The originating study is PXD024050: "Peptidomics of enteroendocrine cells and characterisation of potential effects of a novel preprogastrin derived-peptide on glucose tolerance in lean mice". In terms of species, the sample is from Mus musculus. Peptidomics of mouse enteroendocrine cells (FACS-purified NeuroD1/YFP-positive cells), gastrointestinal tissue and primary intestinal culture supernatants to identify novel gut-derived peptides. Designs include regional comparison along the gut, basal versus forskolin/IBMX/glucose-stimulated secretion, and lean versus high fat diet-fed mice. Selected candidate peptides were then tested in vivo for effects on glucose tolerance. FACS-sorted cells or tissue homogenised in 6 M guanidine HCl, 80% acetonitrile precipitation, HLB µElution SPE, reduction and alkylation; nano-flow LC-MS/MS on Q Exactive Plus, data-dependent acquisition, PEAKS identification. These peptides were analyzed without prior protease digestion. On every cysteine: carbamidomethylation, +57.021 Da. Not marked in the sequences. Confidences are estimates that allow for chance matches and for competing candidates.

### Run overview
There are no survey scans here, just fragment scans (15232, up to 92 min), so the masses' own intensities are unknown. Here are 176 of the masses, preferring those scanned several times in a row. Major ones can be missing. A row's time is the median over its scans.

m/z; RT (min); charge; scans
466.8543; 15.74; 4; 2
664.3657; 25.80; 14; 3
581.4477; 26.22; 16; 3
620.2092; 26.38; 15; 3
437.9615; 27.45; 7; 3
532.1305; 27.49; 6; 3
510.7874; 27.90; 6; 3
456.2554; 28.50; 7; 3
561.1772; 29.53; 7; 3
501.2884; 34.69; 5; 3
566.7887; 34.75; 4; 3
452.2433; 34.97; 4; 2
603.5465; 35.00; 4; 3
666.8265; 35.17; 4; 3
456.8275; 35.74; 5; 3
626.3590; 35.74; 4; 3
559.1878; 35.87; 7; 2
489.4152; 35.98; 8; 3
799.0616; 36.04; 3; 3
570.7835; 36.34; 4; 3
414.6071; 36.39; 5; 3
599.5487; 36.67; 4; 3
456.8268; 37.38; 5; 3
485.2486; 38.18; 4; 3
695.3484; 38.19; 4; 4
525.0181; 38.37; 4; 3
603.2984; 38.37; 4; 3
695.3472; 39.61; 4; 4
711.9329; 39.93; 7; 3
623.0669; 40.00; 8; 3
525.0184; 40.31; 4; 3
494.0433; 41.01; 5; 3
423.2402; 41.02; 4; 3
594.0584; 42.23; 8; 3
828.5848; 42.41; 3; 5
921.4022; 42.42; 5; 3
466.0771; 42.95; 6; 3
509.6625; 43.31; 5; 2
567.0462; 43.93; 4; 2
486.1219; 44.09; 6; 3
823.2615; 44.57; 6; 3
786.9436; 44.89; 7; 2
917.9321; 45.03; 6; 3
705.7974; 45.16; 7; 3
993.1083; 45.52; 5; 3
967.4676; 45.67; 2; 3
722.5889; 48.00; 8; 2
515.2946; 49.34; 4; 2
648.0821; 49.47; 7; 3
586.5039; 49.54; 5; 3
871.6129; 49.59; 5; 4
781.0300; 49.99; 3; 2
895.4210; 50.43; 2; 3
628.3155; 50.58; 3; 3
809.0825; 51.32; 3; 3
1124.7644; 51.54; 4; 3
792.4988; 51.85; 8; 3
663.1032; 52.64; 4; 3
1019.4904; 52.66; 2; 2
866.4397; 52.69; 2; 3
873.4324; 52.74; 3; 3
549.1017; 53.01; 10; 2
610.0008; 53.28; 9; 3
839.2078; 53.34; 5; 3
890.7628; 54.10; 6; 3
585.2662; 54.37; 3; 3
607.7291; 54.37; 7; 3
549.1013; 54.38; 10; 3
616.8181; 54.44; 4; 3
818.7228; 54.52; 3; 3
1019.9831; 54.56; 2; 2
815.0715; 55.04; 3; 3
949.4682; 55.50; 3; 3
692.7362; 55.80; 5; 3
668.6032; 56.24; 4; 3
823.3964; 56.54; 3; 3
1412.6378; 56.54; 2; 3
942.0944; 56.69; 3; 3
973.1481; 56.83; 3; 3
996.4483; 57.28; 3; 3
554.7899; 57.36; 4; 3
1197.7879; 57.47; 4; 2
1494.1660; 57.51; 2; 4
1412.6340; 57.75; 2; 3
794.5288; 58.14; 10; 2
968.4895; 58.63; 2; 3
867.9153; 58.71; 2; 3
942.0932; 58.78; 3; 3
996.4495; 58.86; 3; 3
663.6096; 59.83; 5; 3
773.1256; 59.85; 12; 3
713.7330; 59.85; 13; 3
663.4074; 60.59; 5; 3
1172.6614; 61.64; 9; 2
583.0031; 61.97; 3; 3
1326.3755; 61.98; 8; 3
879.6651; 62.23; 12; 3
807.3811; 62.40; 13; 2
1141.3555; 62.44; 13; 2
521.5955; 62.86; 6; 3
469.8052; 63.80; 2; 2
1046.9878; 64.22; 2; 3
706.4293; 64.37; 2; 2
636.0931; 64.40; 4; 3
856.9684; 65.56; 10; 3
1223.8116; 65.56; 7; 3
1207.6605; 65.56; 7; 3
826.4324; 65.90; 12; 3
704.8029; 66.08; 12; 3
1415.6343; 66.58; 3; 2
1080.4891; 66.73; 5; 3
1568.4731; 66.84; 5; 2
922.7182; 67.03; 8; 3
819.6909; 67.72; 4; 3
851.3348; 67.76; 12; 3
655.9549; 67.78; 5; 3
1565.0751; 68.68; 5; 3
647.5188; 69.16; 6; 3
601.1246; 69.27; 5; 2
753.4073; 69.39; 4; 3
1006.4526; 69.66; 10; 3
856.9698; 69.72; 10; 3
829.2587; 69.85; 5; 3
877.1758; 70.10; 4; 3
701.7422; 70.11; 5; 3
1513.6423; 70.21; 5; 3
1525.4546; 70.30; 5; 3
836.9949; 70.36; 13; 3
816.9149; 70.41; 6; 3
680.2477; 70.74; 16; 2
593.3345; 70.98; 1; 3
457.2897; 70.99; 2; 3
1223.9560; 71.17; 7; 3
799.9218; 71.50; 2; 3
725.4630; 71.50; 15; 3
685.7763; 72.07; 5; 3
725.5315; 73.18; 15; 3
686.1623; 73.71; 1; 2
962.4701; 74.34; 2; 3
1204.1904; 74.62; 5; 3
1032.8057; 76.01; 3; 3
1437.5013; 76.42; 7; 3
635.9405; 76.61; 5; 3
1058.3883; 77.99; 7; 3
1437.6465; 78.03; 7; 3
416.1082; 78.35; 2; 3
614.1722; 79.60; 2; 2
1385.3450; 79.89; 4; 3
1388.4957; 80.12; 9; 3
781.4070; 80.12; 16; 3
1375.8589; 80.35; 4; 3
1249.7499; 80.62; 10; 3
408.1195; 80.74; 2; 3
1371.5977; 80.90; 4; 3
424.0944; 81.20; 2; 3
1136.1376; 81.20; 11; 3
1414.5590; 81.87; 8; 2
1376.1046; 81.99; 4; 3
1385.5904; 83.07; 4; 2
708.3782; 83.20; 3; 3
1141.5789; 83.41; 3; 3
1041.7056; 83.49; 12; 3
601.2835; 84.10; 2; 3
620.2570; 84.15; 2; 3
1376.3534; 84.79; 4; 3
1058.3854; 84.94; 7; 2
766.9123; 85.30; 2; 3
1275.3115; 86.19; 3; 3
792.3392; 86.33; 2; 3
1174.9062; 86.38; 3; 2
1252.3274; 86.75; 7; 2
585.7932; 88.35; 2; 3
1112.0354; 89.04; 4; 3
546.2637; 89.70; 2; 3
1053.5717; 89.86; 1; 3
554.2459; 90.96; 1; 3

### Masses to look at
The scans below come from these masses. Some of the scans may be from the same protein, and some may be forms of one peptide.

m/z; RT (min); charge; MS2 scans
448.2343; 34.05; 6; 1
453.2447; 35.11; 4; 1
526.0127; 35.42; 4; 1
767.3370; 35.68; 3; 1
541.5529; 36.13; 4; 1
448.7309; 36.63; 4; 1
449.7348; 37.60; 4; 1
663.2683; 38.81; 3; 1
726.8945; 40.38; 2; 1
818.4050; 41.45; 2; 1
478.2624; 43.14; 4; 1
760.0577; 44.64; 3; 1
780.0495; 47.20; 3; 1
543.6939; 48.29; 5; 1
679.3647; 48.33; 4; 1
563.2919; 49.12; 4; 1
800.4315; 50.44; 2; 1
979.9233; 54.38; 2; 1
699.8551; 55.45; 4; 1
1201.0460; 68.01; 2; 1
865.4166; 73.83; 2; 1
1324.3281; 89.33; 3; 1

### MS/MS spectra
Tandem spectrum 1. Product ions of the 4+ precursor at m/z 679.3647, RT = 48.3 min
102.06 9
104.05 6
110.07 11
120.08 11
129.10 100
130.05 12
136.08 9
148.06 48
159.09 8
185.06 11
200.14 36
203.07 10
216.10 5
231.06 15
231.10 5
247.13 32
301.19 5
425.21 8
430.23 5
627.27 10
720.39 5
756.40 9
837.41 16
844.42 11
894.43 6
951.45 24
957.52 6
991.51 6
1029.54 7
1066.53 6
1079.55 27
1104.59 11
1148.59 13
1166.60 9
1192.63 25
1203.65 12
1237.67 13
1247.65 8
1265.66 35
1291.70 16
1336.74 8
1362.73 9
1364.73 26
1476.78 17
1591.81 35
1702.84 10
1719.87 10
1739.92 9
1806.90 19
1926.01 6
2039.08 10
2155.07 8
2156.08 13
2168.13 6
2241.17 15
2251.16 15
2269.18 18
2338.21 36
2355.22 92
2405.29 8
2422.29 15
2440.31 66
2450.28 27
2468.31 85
Proposed peptide: AKTEWLDGKHVVFGKVKEGMNIVE (prob. 99%)
From: Peptidyl-prolyl cis-trans isomerase A (Ppia, P17742)
Fragment matches: 102.06 imm. E, 104.05 imm. M, 110.07 imm. H, 120.08 imm. F, 130.05 y1-H2O+, 148.06 y1+, 159.09 imm. W, 200.14 b2+, 231.10 int(TE), 247.13 y2+, 301.19 b3+, 430.23 b4+, 756.40 b13++, 844.42 b7+, 1029.54 b9+, 1148.59 b10-H2O+, 1166.60 b10+, 1237.67 a11+, 1247.65 b11-H2O+, 1265.66 b11+, 1336.74 a12+, 1364.73 b12+, 2241.17 b20+, 2338.21 b21-NH3+, 2355.22 b21+, 2440.31 a22+, 2450.28 b22-H2O+, 2468.31 b22+

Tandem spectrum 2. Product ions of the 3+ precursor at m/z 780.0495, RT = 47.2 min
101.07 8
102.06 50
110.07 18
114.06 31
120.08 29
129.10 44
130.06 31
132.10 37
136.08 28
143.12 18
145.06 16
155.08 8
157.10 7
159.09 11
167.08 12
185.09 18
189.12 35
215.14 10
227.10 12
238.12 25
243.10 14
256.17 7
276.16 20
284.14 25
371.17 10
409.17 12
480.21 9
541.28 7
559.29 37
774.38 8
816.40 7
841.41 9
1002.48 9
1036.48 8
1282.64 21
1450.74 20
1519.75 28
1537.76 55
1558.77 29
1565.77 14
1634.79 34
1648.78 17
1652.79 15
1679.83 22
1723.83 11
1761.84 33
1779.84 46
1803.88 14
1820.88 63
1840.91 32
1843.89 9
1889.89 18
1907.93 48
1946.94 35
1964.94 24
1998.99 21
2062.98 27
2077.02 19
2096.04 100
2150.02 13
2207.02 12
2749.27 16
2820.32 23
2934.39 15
Proposed peptide: [Acetyl]-AEPSAPESKHKSSLNSSPWSGL (prob. 90%)
From: Dolichyl-diphosphooligosaccharide--protein glycosyltransferase subunit STT3B (Stt3b, Q3TDQ1)
Fragment matches: 102.06 imm. E, 110.07 imm. H, 114.06 b1+, 132.10 y1+, 159.09 imm. W, 189.12 y2+, 243.10 b2+, 276.16 y3+, 371.17 int(SPW), 409.17 b4-H2O+, 480.21 b5-H2O+, 541.28 y5-H2O+, 559.29 y5+, 774.38 parent-NH3+++, 1761.84 b17-H2O+, 1779.84 b17+, 1840.91 y17+, 1998.99 y19+, 2062.98 b19+, 2096.04 y20+, 2150.02 b20+, 2207.02 b21+

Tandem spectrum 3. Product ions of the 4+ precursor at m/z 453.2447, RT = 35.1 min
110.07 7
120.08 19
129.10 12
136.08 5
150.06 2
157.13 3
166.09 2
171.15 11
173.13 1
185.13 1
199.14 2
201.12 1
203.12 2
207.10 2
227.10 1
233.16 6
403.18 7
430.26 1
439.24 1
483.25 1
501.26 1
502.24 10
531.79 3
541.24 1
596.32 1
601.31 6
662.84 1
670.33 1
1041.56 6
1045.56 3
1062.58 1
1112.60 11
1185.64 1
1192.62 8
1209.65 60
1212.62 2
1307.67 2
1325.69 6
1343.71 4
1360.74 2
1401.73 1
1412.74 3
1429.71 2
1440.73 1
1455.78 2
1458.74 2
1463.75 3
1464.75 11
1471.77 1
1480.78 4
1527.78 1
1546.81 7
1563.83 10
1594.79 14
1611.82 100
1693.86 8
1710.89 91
Proposed peptide: VVMRDPASKRSRGFGF (prob. 99%)
From: Heterogeneous nuclear ribonucleoproteins A2/B1 (Hnrnpa2b1, O88569)
Fragment matches: 120.08 imm. F, 166.09 y1+, 171.15 a2+, 199.14 b2+, 403.18 int(MRD), 502.24 int(VMRD), 596.32 y11-H2O++, 601.31 b5+, 662.84 y12++, 670.33 y6+, 1041.56 y9+, 1112.60 y10+, 1192.62 y11-NH3+, 1209.65 y11+, 1463.75 y13-NH3+, 1480.78 y13+, 1594.79 y14-NH3+, 1611.82 y14+, 1693.86 y15-NH3+, 1710.89 y15+

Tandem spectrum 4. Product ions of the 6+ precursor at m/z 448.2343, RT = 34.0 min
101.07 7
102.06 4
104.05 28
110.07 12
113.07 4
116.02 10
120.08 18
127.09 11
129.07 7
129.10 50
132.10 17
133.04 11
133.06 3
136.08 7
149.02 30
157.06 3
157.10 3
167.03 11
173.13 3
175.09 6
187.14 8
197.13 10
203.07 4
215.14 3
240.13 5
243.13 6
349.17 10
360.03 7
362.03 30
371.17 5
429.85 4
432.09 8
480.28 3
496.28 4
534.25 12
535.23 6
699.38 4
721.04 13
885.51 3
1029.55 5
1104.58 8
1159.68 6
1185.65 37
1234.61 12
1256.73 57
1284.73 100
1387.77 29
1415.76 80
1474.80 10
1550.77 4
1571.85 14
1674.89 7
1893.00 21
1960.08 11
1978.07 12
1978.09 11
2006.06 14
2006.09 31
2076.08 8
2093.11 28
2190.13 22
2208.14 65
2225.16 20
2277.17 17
Proposed peptide: AMERFGSRNGKTSKKITISDCGQL (prob. 90%)
From: Peptidyl-prolyl cis-trans isomerase A (Ppia, P17742)
Fragment matches: 102.06 imm. E, 104.05 imm. M, 120.08 imm. F, 132.10 y1+, 133.04 imm. C(cam), 175.09 a2+, 243.13 y2-NH3+, 1104.58 b20++, 1234.61 b11+, 1550.77 b14+, 1893.00 b17+, 1978.09 a18+, 2006.09 b18+, 2076.08 b19-NH3+, 2093.11 b19+, 2190.13 b20-H2O+, 2208.14 b20+

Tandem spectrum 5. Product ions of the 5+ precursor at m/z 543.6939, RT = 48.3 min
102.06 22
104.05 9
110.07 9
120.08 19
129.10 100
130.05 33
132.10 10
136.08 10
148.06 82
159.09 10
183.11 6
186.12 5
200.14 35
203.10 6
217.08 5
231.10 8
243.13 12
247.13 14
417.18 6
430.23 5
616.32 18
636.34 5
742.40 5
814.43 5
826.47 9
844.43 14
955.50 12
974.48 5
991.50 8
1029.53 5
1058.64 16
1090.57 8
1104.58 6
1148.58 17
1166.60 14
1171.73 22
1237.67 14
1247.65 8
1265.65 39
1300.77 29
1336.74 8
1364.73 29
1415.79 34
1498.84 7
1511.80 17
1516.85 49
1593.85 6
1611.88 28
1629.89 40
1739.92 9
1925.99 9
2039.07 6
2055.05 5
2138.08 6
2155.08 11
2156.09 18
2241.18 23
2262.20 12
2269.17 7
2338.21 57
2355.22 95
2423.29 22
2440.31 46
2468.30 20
Same neutral mass as scan 1, at another charge and at about the same time. Shared peaks include that scan's b10+, b11+, b12+, b20+, b21+, b22+, y1+ and y2+.
Proposed peptide: AKTEWLDGKHVVFGKVKEGMNIVE (prob. 99%)
From: Peptidyl-prolyl cis-trans isomerase A (Ppia, P17742)
Fragment matches: 102.06 imm. E, 104.05 imm. M, 110.07 imm. H, 120.08 imm. F, 130.05 y1-H2O+, 148.06 y1+, 159.09 imm. W, 183.11 b2-NH3+, 186.12 int(GK), 200.14 b2+, 203.10 int(TE-CO), 231.10 int(TE), 247.13 y2+, 417.18 int(TEW), 430.23 b4+, 844.43 b7+, 1029.53 b9+, 1148.58 b10-H2O+, 1166.60 b10+, 1237.67 a11+, 1247.65 b11-H2O+, 1265.65 b11+, 1336.74 a12+, 1364.73 b12+, 1511.80 b13+, 2241.18 b20+, 2338.21 b21-NH3+, 2355.22 b21+, 2440.31 a22+, 2468.30 b22+

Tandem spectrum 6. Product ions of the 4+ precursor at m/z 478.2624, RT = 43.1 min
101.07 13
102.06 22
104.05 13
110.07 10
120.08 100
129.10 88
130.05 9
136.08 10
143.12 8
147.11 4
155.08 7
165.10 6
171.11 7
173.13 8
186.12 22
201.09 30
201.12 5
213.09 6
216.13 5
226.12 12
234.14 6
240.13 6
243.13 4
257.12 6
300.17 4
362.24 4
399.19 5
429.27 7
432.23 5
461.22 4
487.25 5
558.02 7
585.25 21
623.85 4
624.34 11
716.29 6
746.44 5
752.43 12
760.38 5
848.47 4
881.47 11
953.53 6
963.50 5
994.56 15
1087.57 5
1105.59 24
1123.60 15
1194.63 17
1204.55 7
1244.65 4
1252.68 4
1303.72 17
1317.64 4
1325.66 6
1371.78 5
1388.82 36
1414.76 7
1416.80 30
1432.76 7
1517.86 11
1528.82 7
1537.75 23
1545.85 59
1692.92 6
Proposed peptide: GKNVNAGGHKLGLGLEFQA (prob. 90%)
From: Non-selective voltage-gated ion channel VDAC1 (Vdac1, Q60932)
Fragment matches: 101.07 imm. Q, 102.06 imm. E, 110.07 imm. H, 120.08 imm. F, 186.12 b2+, 201.09 y2-NH3+, 300.17 b3+, 623.85 b13++, 760.38 y7-NH3+, 963.50 b10+, 1303.72 b14+, 1416.80 b15+, 1517.86 a16+, 1528.82 b16-NH3+, 1545.85 b16+, 1692.92 b17+

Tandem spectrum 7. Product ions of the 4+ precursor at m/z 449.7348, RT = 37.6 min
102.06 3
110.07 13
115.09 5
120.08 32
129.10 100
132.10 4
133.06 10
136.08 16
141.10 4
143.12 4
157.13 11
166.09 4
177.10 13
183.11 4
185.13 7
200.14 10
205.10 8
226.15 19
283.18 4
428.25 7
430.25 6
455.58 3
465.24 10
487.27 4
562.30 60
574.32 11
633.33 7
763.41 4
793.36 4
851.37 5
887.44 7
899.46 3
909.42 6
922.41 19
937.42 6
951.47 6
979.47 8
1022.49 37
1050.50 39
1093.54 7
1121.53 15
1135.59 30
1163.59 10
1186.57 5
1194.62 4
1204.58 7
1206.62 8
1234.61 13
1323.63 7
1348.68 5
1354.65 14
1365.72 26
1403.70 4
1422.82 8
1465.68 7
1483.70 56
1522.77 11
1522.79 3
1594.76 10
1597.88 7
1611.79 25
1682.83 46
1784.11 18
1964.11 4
Proposed peptide: IAKECERYLAPKGFGG (prob. 99%)
From: Pancreatic alpha-amylase 2a5 (Amy2a5, P00688)
Fragment matches: 102.06 imm. E, 120.08 imm. F, 133.06 y2+, 136.08 imm. Y, 157.13 a2+, 177.10 int(GF-CO), 185.13 b2+, 200.14 int(AK), 205.10 int(GF), 226.15 int(PK), 283.18 int(PKG), 430.25 int(PKGF), 465.24 y5+, 487.27 b12+++, 562.30 y6+, 633.33 y7+, 887.44 b7+, 1050.50 b8+, 1135.59 a9+, 1163.59 b9+, 1194.62 y11+, 1206.62 a10+, 1234.61 b10+, 1354.65 y12+, 1465.68 y13-H2O+, 1483.70 y13+, 1594.76 y14-NH3+, 1611.79 y14+, 1682.83 y15+

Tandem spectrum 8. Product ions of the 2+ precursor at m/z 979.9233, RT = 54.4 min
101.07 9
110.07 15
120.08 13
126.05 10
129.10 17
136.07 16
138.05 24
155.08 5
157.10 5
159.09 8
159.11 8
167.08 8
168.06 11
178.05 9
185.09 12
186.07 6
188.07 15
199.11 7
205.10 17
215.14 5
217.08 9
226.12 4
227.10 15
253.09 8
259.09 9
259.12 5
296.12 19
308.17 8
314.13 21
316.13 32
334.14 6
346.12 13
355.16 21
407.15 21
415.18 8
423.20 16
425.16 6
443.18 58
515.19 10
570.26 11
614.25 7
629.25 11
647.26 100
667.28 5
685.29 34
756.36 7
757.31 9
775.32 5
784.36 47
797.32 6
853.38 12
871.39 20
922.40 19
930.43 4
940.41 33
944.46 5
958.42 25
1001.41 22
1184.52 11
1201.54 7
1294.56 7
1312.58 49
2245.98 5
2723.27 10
Proposed peptide: AVHDFDVSSPEQPSEEW (prob. 99%)
From: Protein Niban 1 (Niban1, Q3UW53)
Fragment matches: 110.07 imm. H, 120.08 imm. F, 157.10 int(SP-CO), 159.09 imm. W, 167.08 int(SP-H2O), 185.09 int(SP), 199.11 int(PE-CO), 205.10 y1+, 217.08 int(SE), 226.12 int(QP), 227.10 int(PE), 253.09 int(HD), 259.09 int(EE), 296.12 int(SPE-H2O), 308.17 b3+, 314.13 int(SPE), 316.13 y2-H2O+, 334.14 y2+, 346.12 int(SEE), 355.16 int(PEQ), 423.20 b4+, 443.18 int(PSEE), 515.19 int(HDFD), 570.26 b5+, 629.25 y5-H2O+, 647.26 y5+, 667.28 b6-H2O+, 685.29 b6+, 756.36 a7+, 757.31 y6-H2O+, 775.32 y6+, 784.36 b7+, 853.38 b8-H2O+, 871.39 b8+, 940.41 b9-H2O+, 958.42 b9+, 1001.41 y8+, 1184.52 b11+, 1294.56 b12-H2O+, 1312.58 b12+

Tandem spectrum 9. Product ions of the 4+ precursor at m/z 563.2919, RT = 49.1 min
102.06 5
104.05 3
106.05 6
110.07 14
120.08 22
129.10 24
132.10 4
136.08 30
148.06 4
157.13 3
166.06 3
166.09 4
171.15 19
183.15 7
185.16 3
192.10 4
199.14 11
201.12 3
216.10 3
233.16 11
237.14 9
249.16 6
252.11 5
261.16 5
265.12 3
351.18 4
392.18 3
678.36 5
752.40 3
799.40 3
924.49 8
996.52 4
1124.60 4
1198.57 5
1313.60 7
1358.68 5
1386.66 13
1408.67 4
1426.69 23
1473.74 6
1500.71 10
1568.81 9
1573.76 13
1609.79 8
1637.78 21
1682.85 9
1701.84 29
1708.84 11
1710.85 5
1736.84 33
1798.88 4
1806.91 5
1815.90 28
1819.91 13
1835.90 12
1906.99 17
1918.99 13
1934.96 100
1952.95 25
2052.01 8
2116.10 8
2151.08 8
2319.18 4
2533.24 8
Proposed peptide: VVVHNPSRPWWERYQPIS (prob. 90%)
From: Pancreatic alpha-amylase 2a5 (Amy2a5, P00688)
Fragment matches: 102.06 imm. E, 106.05 y1+, 110.07 imm. H, 136.08 imm. Y, 171.15 a2+, 199.14 b2+, 201.12 y2-H2O+, 252.11 int(HN), 351.18 int(VHN), 1701.84 y13+, 1798.88 y14-NH3+, 1806.91 b14+, 1815.90 y14+, 1934.96 b15+, 1952.95 y15+, 2052.01 y16+, 2151.08 y17+

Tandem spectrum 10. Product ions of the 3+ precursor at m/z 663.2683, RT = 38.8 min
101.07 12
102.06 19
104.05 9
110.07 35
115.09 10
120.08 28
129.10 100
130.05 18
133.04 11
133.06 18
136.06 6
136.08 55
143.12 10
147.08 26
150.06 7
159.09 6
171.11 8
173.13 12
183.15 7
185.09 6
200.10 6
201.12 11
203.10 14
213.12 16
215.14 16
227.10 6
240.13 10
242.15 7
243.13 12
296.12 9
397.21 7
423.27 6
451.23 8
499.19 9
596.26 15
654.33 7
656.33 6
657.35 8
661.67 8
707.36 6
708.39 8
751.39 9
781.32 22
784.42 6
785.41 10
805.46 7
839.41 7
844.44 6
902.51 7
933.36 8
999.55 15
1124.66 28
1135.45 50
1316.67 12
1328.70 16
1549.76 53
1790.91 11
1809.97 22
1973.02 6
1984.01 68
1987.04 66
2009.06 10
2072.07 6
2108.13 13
Proposed peptide: CSGPPPPCPPCPPSCHPS (prob. 90%)
From: Ig-like domain-containing protein (Q9DCD9)
Fragment matches: 110.07 imm. H, 133.04 a1+, 185.09 y2-H2O+, 203.10 y2+, 499.19 b5+, 596.26 b6+, 781.32 y7+, 1135.45 y10+

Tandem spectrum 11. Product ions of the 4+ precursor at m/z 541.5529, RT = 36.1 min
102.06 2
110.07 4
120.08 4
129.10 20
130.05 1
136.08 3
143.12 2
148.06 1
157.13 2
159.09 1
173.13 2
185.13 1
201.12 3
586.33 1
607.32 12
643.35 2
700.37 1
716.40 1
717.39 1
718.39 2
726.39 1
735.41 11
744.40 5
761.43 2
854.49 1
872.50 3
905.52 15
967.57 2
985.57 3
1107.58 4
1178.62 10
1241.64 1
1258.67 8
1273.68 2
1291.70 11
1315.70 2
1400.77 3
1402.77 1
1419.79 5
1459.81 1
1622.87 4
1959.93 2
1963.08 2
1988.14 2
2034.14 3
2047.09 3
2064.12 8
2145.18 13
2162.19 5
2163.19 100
Proposed peptide: VTRTQGTKIASDGLKGRVFE (prob. 99%)
From: Small ribosomal subunit protein eS1 (Rps3a, P97351)
Fragment matches: 102.06 imm. E, 120.08 imm. F, 130.05 y1-H2O+, 148.06 y1+, 157.13 int(IA-CO), 173.13 a2+, 185.13 int(IA), 201.12 b2+, 586.33 b5+, 607.32 y5+, 643.35 b6+, 716.40 a7+, 718.39 y6-NH3+, 726.39 b7-H2O+, 735.41 y6+, 744.40 b7+, 854.49 b8-H2O+, 872.50 b8+, 905.52 y8+, 967.57 b9-H2O+, 1107.58 y10+, 1178.62 y11+, 1241.64 b12-NH3+, 1258.67 b12+, 1273.68 y12-H2O+, 1291.70 y12+, 1315.70 b13+, 1402.77 y13-NH3+, 1419.79 y13+, 1963.08 y18+, 2047.09 y19-NH3+, 2064.12 y19+, 2163.19 parent+

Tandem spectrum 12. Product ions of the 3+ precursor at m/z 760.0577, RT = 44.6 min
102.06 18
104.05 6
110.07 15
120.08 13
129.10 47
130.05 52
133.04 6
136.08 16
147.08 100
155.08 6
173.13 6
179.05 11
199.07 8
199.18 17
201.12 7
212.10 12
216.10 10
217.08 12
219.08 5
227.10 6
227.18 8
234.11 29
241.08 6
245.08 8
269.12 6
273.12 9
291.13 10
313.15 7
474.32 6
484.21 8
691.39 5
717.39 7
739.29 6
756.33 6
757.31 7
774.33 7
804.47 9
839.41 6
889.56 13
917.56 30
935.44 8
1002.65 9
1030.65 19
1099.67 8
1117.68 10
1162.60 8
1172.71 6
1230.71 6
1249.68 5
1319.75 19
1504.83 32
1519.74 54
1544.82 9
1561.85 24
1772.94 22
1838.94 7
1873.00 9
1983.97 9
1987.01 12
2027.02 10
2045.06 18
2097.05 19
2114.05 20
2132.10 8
Proposed peptide: ILKHTGPGILSMANAGPNTNGSQ (prob. 99%)
From: Peptidyl-prolyl cis-trans isomerase A (Ppia, P17742)
Fragment matches: 104.05 imm. M, 110.07 imm. H, 130.05 y1-NH3+, 147.08 y1+, 155.08 int(GP), 173.13 int(LS-CO), 199.18 a2+, 201.12 int(LS), 212.10 int(PN), 216.10 y2-H2O+, 217.08 y2-NH3+, 219.08 int(SM), 227.18 b2+, 234.11 y2+, 269.12 int(GPN), 273.12 y3-H2O+, 291.13 y3+, 313.15 int(PNT), 474.32 b4-H2O+, 484.21 int(PNTNG), 717.39 b14++, 756.33 y8-H2O+, 757.31 y8-NH3+, 774.33 y8+, 804.47 b8+, 889.56 a9+, 917.56 b9+, 1002.65 a10+, 1030.65 b10+, 1099.67 b11-H2O+, 1117.68 b11+, 1230.71 b12-H2O+, 1319.75 b13+, 1504.83 b15+, 1544.82 b16-NH3+, 1561.85 b16+, 1772.94 b18+, 2027.02 b21-H2O+, 2045.06 b21+, 2114.05 b22-H2O+, 2132.10 b22+

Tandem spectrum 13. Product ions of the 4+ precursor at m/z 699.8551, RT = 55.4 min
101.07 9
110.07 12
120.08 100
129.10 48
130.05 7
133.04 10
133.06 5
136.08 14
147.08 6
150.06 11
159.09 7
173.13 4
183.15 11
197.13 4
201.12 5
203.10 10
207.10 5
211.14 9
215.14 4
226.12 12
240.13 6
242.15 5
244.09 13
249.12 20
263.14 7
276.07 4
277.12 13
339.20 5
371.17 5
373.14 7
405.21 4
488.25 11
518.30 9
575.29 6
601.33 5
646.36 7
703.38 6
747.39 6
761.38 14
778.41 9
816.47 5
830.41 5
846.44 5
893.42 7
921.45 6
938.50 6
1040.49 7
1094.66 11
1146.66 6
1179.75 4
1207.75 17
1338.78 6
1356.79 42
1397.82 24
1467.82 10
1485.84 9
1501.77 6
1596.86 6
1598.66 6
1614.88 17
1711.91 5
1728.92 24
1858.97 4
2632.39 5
Proposed peptide: FEKIQDCFNEEPLTTKLKSPQIM (prob. 99%)
From: ABPBG27 (Scgb2b27, Q8R1E9)
Fragment matches: 101.07 imm. Q, 120.08 imm. F, 133.04 imm. C(cam), 150.06 y1+, 183.15 int(PL-CO), 197.13 int(LT-H2O), 203.10 int(TT), 211.14 int(PL), 215.14 int(LT), 226.12 int(PQ), 242.15 int(IQ), 244.09 int(QD), 249.12 a2+, 263.14 y2+, 276.07 int(DC), 277.12 b2+, 339.20 int(PQI), 405.21 b3+, 488.25 y4+, 518.30 b4+, 575.29 y5+, 646.36 b5+, 703.38 y6+, 761.38 b6+, 816.47 y7+, 938.50 y16++, 1146.66 y10+, 1338.78 y12-H2O+, 1356.79 y12+, 1467.82 y13-H2O+, 1485.84 y13+, 1596.86 y14-H2O+, 1614.88 y14+, 1711.91 y15-NH3+, 1728.92 y15+, 1858.97 y16-NH3+

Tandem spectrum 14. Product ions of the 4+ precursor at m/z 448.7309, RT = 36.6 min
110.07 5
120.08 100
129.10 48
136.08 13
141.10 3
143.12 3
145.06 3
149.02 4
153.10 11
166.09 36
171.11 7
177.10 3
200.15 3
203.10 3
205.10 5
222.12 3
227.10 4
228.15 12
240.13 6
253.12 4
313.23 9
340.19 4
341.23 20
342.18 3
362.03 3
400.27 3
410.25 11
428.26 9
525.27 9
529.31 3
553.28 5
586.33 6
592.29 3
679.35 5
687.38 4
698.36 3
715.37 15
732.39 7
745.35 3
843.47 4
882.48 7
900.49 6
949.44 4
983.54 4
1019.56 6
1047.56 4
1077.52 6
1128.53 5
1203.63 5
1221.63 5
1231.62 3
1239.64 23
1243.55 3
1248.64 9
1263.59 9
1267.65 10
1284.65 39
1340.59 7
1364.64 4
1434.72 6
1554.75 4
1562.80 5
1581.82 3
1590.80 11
Proposed peptide: RALSTGEKGFGYKGSSF (prob. 99%)
From: Peptidyl-prolyl cis-trans isomerase A (Ppia, P17742)
Fragment matches: 120.08 imm. F, 136.08 imm. Y, 145.06 int(GS), 166.09 y1+, 177.10 int(GF-CO), 200.15 a2+, 205.10 int(GF), 228.15 b2+, 253.12 y2+, 313.23 a3+, 341.23 b3+, 400.27 a4+, 410.25 b4-H2O+, 428.26 b4+, 525.27 y5+, 529.31 b5+, 586.33 b6+, 687.38 a7+, 715.37 b7+, 745.35 y7+, 843.47 b8+, 882.48 b9-H2O+, 900.49 b9+, 949.44 y9+, 1019.56 a10+, 1047.56 b10+, 1077.52 y10+, 1239.64 a12+, 1263.59 y12+, 1267.65 b12+, 1364.64 y13+

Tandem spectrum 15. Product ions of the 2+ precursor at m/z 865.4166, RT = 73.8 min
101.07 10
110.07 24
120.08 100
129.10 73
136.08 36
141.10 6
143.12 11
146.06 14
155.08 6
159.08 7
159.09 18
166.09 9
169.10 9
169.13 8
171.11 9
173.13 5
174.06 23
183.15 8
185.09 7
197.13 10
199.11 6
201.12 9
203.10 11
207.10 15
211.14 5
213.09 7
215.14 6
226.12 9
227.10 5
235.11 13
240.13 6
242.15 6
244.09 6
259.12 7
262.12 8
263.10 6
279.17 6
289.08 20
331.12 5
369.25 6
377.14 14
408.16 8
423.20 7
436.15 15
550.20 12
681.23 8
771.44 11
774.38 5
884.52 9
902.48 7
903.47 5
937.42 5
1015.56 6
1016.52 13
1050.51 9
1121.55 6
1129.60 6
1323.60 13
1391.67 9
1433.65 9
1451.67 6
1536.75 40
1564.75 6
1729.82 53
Proposed peptide: [Acetyl]-MDFNMKKLASDAGIF (prob. 99%)
From: Endophilin-B2 (Sh3glb2, Q8R3V5)
Fragment matches: 120.08 imm. F, 146.06 a1+, 166.09 y1+, 174.06 b1+, 242.15 int(AGI), 244.09 int(DAG), 279.17 y2+, 289.08 b2+, 331.12 int(SDAG), 377.14 int(DFN), 408.16 a3+, 436.15 b3+, 550.20 b4+, 681.23 b5+, 937.42 b7+, 1050.51 b8+, 1121.55 b9+, 1323.60 b11+, 1433.65 b13-H2O+, 1451.67 b13+, 1536.75 a14+, 1564.75 b14+, 1729.82 parent+

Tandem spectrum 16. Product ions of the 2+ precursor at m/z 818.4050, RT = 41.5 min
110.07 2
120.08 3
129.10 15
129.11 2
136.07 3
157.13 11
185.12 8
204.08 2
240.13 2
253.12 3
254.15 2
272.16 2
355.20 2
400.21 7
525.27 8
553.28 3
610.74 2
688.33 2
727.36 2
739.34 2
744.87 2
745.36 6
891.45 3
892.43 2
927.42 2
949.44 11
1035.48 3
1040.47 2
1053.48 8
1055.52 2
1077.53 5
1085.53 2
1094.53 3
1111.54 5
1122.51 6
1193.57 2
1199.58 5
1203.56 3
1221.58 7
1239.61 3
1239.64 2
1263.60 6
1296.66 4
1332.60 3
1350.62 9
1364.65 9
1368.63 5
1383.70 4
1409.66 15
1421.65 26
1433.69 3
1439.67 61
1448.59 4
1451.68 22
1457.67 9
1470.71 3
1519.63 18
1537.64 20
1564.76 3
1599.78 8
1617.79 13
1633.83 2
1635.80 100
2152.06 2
Against scan 14, the neutral mass is about 156.10 Da lighter. The peaks in common include scan 14's y2+, y5+, y7+, y9+, y10+, y12+ and y13+. Moved by the same mass: that scan's b4+ to 272.16 (b3+ here), b10+ to 891.45 (b9+ here), b12+ to 1111.54 (b11+ here).
Proposed peptide: ALSTGEKGFGYKGSSF (prob. 99%)
From: Peptidyl-prolyl cis-trans isomerase A (Ppia, P17742)
Fragment matches: 120.08 imm. F, 253.12 y2+, 254.15 b3-H2O+, 272.16 b3+, 355.20 b4-H2O+, 525.27 y5+, 688.33 y6+, 727.36 b8-NH3+, 745.36 y7+, 891.45 b9+, 892.43 y8+, 949.44 y9+, 1077.53 y10+, 1111.54 b11+, 1239.64 b12+, 1263.60 y12+, 1296.66 b13+, 1364.65 y13+, 1383.70 b14+, 1451.68 y14+, 1470.71 b15+, 1564.76 y15+, 1635.80 parent+

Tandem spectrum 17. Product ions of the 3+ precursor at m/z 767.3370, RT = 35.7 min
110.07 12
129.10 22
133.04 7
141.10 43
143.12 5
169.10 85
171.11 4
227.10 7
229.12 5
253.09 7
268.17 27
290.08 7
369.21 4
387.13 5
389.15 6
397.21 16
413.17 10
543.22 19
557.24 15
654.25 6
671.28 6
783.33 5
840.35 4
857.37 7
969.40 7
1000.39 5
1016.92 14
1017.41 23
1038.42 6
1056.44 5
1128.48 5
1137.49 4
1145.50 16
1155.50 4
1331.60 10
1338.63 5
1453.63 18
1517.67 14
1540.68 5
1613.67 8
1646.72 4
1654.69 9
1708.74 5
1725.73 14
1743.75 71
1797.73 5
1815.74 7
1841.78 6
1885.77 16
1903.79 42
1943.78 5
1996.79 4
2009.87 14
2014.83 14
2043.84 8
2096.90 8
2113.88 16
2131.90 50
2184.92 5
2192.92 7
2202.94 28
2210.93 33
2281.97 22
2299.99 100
Proposed peptide: PAVECPEGESVKCSVQHDSNA (prob. 99%)
From: Ig-like domain-containing protein (Q9DCD9)
Fragment matches: 110.07 imm. H, 133.04 imm. C(cam), 141.10 a2+, 143.12 int(AV-CO), 169.10 b2+, 171.11 int(AV), 227.10 int(PE), 229.12 int(VE), 253.09 int(HD), 268.17 b3+, 290.08 int(EC), 369.21 a4+, 387.13 int(ECP), 389.15 int(VEC), 397.21 b4+, 413.17 int(PEGE), 543.22 y5+, 557.24 b5+, 654.25 y6-NH3+, 671.28 y6+, 783.33 b7+, 840.35 b8+, 857.37 y8+, 969.40 b9+, 1000.39 y9-NH3+, 1016.92 y18++, 1017.41 y9+, 1038.42 b10-H2O+, 1056.44 b10+, 1128.48 y10-NH3+, 1137.49 b11-H2O+, 1145.50 y10+, 1155.50 b11+, 1331.60 y12+, 1517.67 y14+, 1646.72 y15+, 1725.73 y16-H2O+, 1743.75 y16+, 1885.77 y17-H2O+, 1903.79 y17+, 2009.87 b18+, 2014.83 y18-H2O+, 2096.90 b19+, 2113.88 y19-H2O+, 2131.90 y19+, 2184.92 y20-H2O+, 2192.92 b20-H2O+, 2202.94 y20+, 2210.93 b20+, 2299.99 parent+

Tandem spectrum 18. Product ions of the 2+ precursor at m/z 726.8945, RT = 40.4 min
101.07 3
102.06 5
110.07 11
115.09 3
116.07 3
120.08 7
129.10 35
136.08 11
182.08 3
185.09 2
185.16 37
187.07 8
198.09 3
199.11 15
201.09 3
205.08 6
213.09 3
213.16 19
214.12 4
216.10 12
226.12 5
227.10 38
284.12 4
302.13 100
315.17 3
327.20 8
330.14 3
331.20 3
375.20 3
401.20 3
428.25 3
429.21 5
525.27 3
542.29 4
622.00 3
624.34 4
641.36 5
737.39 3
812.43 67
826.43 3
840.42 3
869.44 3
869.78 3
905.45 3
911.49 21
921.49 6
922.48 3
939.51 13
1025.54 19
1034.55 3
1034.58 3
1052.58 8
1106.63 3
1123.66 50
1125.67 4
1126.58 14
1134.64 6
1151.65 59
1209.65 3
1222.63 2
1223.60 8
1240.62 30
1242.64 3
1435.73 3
Proposed peptide: IVNTNVPRASVPEG (prob. 99%)
From: Macrophage migration inhibitory factor (Mif, P34884)
Fragment matches: 102.06 imm. E, 185.16 a2+, 187.07 y2-H2O+, 198.09 int(NT-H2O), 199.11 int(PE-CO), 205.08 y2+, 213.16 b2+, 214.12 int(VN), 216.10 int(NT), 227.10 int(PE), 284.12 y3-H2O+, 302.13 y3+, 315.17 int(VNT), 327.20 b3+, 330.14 int(NTN), 401.20 y4+, 428.25 b4+, 429.21 int(VNTN), 525.27 b5-NH3+, 542.29 b5+, 624.34 b6-NH3+, 641.36 b6+, 812.43 y8+, 911.49 y9+, 1025.54 y10+, 1034.58 b10-H2O+, 1052.58 b10+, 1123.66 a11+, 1126.58 y11+, 1151.65 b11+, 1222.63 y12-H2O+, 1223.60 y12-NH3+, 1240.62 y12+

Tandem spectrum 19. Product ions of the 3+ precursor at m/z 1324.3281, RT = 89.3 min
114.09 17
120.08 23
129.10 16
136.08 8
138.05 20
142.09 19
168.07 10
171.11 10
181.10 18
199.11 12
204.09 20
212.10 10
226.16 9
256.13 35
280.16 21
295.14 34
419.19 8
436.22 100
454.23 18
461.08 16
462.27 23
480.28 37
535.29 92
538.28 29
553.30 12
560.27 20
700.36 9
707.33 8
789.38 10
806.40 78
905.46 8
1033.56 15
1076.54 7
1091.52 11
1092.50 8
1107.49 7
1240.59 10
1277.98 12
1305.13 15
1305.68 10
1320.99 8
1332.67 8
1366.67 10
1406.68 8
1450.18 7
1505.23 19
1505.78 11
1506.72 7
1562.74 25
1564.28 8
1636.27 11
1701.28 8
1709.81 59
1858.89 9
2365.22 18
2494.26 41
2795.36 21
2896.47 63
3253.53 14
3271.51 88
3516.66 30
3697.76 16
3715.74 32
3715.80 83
Proposed peptide: no reliable match

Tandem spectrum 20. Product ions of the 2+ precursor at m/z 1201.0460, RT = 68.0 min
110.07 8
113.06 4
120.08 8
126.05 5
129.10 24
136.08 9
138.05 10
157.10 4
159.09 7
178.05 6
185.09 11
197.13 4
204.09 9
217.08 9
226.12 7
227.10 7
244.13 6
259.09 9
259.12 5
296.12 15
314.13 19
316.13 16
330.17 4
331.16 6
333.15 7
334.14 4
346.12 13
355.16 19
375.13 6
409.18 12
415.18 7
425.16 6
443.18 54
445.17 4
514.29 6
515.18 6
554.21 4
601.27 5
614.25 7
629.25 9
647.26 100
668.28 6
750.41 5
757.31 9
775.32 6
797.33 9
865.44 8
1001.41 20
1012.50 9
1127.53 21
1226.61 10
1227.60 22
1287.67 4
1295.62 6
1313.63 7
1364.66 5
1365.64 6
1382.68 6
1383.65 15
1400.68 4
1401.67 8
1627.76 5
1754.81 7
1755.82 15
Compared with scan 8, the neutral mass is about 442.25 Da heavier. Shared peaks include that scan's y2+, y5+, y6+ and y8+. Shifted by that mass: that scan's b3+ to 750.41 (b7+ here), b4+ to 865.44 (b8+ here), b5+ to 1012.50 (b9+ here), b6+ to 1127.53 (b10+ here), b7+ to 1226.61 (b11+ here).
Proposed peptide: TDILAVHDFDVSSPEQPSEEW (prob. 99%)
From: Protein Niban 1 (Niban1, Q3UW53)
Fragment matches: 110.07 imm. H, 120.08 imm. F, 157.10 int(SP-CO), 159.09 imm. W, 185.09 int(SP), 217.08 b2+, 226.12 int(QP), 227.10 int(PE), 259.09 int(EE), 296.12 int(SPE-H2O), 314.13 int(SPE), 316.13 y2-H2O+, 330.17 b3+, 334.14 y2+, 346.12 int(SEE), 355.16 int(PEQ), 443.18 int(PSEE), 445.17 y3-H2O+, 514.29 b5+, 515.18 int(HDFD), 629.25 y5-H2O+, 647.26 y5+, 668.28 int(PEQPSE), 750.41 b7+, 757.31 y6-H2O+, 775.32 y6+, 865.44 b8+, 1001.41 y8+, 1012.50 b9+, 1127.53 b10+, 1226.61 b11+, 1295.62 b12-H2O+, 1313.63 b12+, 1400.68 b13+, 1754.81 b16+

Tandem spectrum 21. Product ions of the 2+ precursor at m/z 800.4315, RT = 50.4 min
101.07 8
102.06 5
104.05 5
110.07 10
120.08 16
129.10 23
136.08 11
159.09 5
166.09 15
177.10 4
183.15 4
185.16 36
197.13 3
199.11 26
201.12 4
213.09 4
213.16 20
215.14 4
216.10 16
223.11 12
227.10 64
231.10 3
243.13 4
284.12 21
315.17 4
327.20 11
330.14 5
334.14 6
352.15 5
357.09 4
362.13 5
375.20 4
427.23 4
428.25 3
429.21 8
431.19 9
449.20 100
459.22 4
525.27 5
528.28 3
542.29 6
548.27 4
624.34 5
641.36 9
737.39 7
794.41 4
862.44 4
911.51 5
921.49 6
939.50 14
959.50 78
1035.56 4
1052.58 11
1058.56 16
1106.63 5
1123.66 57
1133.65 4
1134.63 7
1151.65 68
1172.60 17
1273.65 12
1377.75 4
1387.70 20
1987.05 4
Against scan 18, this peptide measures about 147.07 Da heavier. Shared peaks include that scan's b2+, b3+, b4+, b5+, b6+, b10+ and b11+. Shifted by that mass: that scan's y2+ to 352.15 (y3+ here), y3+ to 449.20 (y4+ here), y4+ to 548.27 (y5+ here), y8+ to 959.50 (y9+ here), y9+ to 1058.56 (y10+ here).
Proposed peptide: IVNTNVPRASVPEGF (prob. 99%)
From: Macrophage migration inhibitory factor (Mif, P34884)
Fragment matches: 102.06 imm. E, 120.08 imm. F, 166.09 y1+, 185.16 a2+, 197.13 int(VP), 199.11 int(PE-CO), 213.16 b2+, 216.10 int(NT), 223.11 y2+, 227.10 int(PE), 284.12 int(PEG), 315.17 int(VNT), 327.20 b3+, 330.14 int(NTN), 334.14 y3-H2O+, 352.15 y3+, 428.25 b4+, 429.21 int(VNTN), 431.19 y4-H2O+, 449.20 y4+, 525.27 b5-NH3+, 542.29 b5+, 548.27 y5+, 624.34 b6-NH3+, 641.36 b6+, 862.44 y8+, 959.50 y9+, 1035.56 b10-NH3+, 1052.58 b10+, 1058.56 y10+, 1123.66 a11+, 1134.63 b11-NH3+, 1151.65 b11+, 1172.60 y11+, 1273.65 y12+, 1377.75 b13+, 1387.70 y13+

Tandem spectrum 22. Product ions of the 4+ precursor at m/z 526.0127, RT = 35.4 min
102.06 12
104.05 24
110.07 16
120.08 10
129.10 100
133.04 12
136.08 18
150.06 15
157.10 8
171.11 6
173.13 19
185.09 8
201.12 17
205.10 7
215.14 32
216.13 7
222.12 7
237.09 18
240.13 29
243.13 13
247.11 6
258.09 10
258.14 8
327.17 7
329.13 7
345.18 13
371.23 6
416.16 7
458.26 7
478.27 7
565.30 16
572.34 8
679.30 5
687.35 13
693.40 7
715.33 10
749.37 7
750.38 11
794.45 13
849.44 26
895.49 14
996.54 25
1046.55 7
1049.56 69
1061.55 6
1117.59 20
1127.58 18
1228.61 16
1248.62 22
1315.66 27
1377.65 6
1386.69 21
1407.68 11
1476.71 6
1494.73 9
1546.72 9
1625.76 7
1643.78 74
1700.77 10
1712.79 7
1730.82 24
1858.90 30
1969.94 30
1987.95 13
Proposed peptide: LEKSPCASTMTTTKSKLSM (prob. 99%)
From: V-set and immunoglobulin domain-containing protein 2 (Vsig2, Q9Z109)
Fragment matches: 102.06 imm. E, 104.05 imm. M, 133.04 imm. C(cam), 150.06 y1+, 157.10 int(SP-CO), 173.13 int(LS-CO), 185.09 int(SP), 201.12 int(LS), 215.14 a2+, 216.13 int(KS), 237.09 y2+, 240.13 int(EK-H2O), 243.13 b2+, 258.09 int(PC), 258.14 int(EK), 327.17 int(EKS-H2O), 329.13 int(PCA), 345.18 int(EKS), 371.23 b3+, 416.16 int(SPCA), 458.26 b4+, 478.27 y4+, 565.30 y5+, 693.40 y6+, 794.45 y7+, 895.49 y8+, 996.54 y9+, 1127.58 y10+, 1315.66 y12+, 1386.69 y13+, 1546.72 y14+, 1625.76 y15-H2O+, 1643.78 y15+, 1712.79 y16-H2O+, 1730.82 y16+, 1858.90 y17+, 1969.94 y18-H2O+, 1987.95 y18+

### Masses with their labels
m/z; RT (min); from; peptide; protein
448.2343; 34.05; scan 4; AMERFGSRNGKTSKKITISDCGQL; Ppia
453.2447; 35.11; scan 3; VVMRDPASKRSRGFGF; Hnrnpa2b1
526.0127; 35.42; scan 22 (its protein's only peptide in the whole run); LEKSPCASTMTTTKSKLSM; Vsig2 (rests on one peptide)
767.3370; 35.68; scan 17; PAVECPEGESVKCSVQHDSNA; Ig-like domain-containing protein (Q9DCD9)
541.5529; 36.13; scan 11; VTRTQGTKIASDGLKGRVFE; Rps3a
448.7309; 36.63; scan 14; RALSTGEKGFGYKGSSF; Ppia
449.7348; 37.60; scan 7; IAKECERYLAPKGFGG; Amy2a5
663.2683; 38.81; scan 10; CSGPPPPCPPCPPSCHPS; Ig-like domain-containing protein (Q9DCD9)
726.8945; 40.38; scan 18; IVNTNVPRASVPEG; Mif
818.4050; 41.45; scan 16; ALSTGEKGFGYKGSSF; Ppia
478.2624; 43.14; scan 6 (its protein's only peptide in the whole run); GKNVNAGGHKLGLGLEFQA; Vdac1 (rests on one peptide)
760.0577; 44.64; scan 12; ILKHTGPGILSMANAGPNTNGSQ; Ppia
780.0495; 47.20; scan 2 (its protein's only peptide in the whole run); [Acetyl]-AEPSAPESKHKSSLNSSPWSGL; Stt3b (rests on one peptide)
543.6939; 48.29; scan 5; AKTEWLDGKHVVFGKVKEGMNIVE; Ppia
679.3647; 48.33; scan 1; AKTEWLDGKHVVFGKVKEGMNIVE; Ppia
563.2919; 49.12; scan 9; VVVHNPSRPWWERYQPIS; Amy2a5
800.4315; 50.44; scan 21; IVNTNVPRASVPEGF; Mif
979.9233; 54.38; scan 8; AVHDFDVSSPEQPSEEW; Niban1
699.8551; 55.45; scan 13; FEKIQDCFNEEPLTTKLKSPQIM; Scgb2b27
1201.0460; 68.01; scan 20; TDILAVHDFDVSSPEQPSEEW; Niban1
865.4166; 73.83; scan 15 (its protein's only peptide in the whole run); [Acetyl]-MDFNMKKLASDAGIF; Sh3glb2 (rests on one peptide)
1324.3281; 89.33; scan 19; unassigned; -

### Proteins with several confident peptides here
- Scans 1, 4, 5, 12, 14 and 16: 5 peptides of Peptidyl-prolyl cis-trans isomerase A (Ppia, P17742). These scans cover residues 37-53, 89-111 and 117-164 of its 164 residues.
- Scans 7 and 9: 2 peptides of Pancreatic alpha-amylase 2a5 (Amy2a5, P00688). These scans cover residues 39-54 and 64-81 of its 508 residues.
- Scans 8 and 20: 2 peptides of Protein Niban 1 (Niban1, Q3UW53). These scans cover residues 906-926 of its 926 residues.
- Scans 10 and 17: 2 peptides of Ig-like domain-containing protein (Q9DCD9). These scans cover residues 154-174 and 182-199 of its 426 residues.
- Scans 18 and 21: 2 peptides of Macrophage migration inhibitory factor (Mif, P34884). These scans cover residues 5-19 of its 115 residues.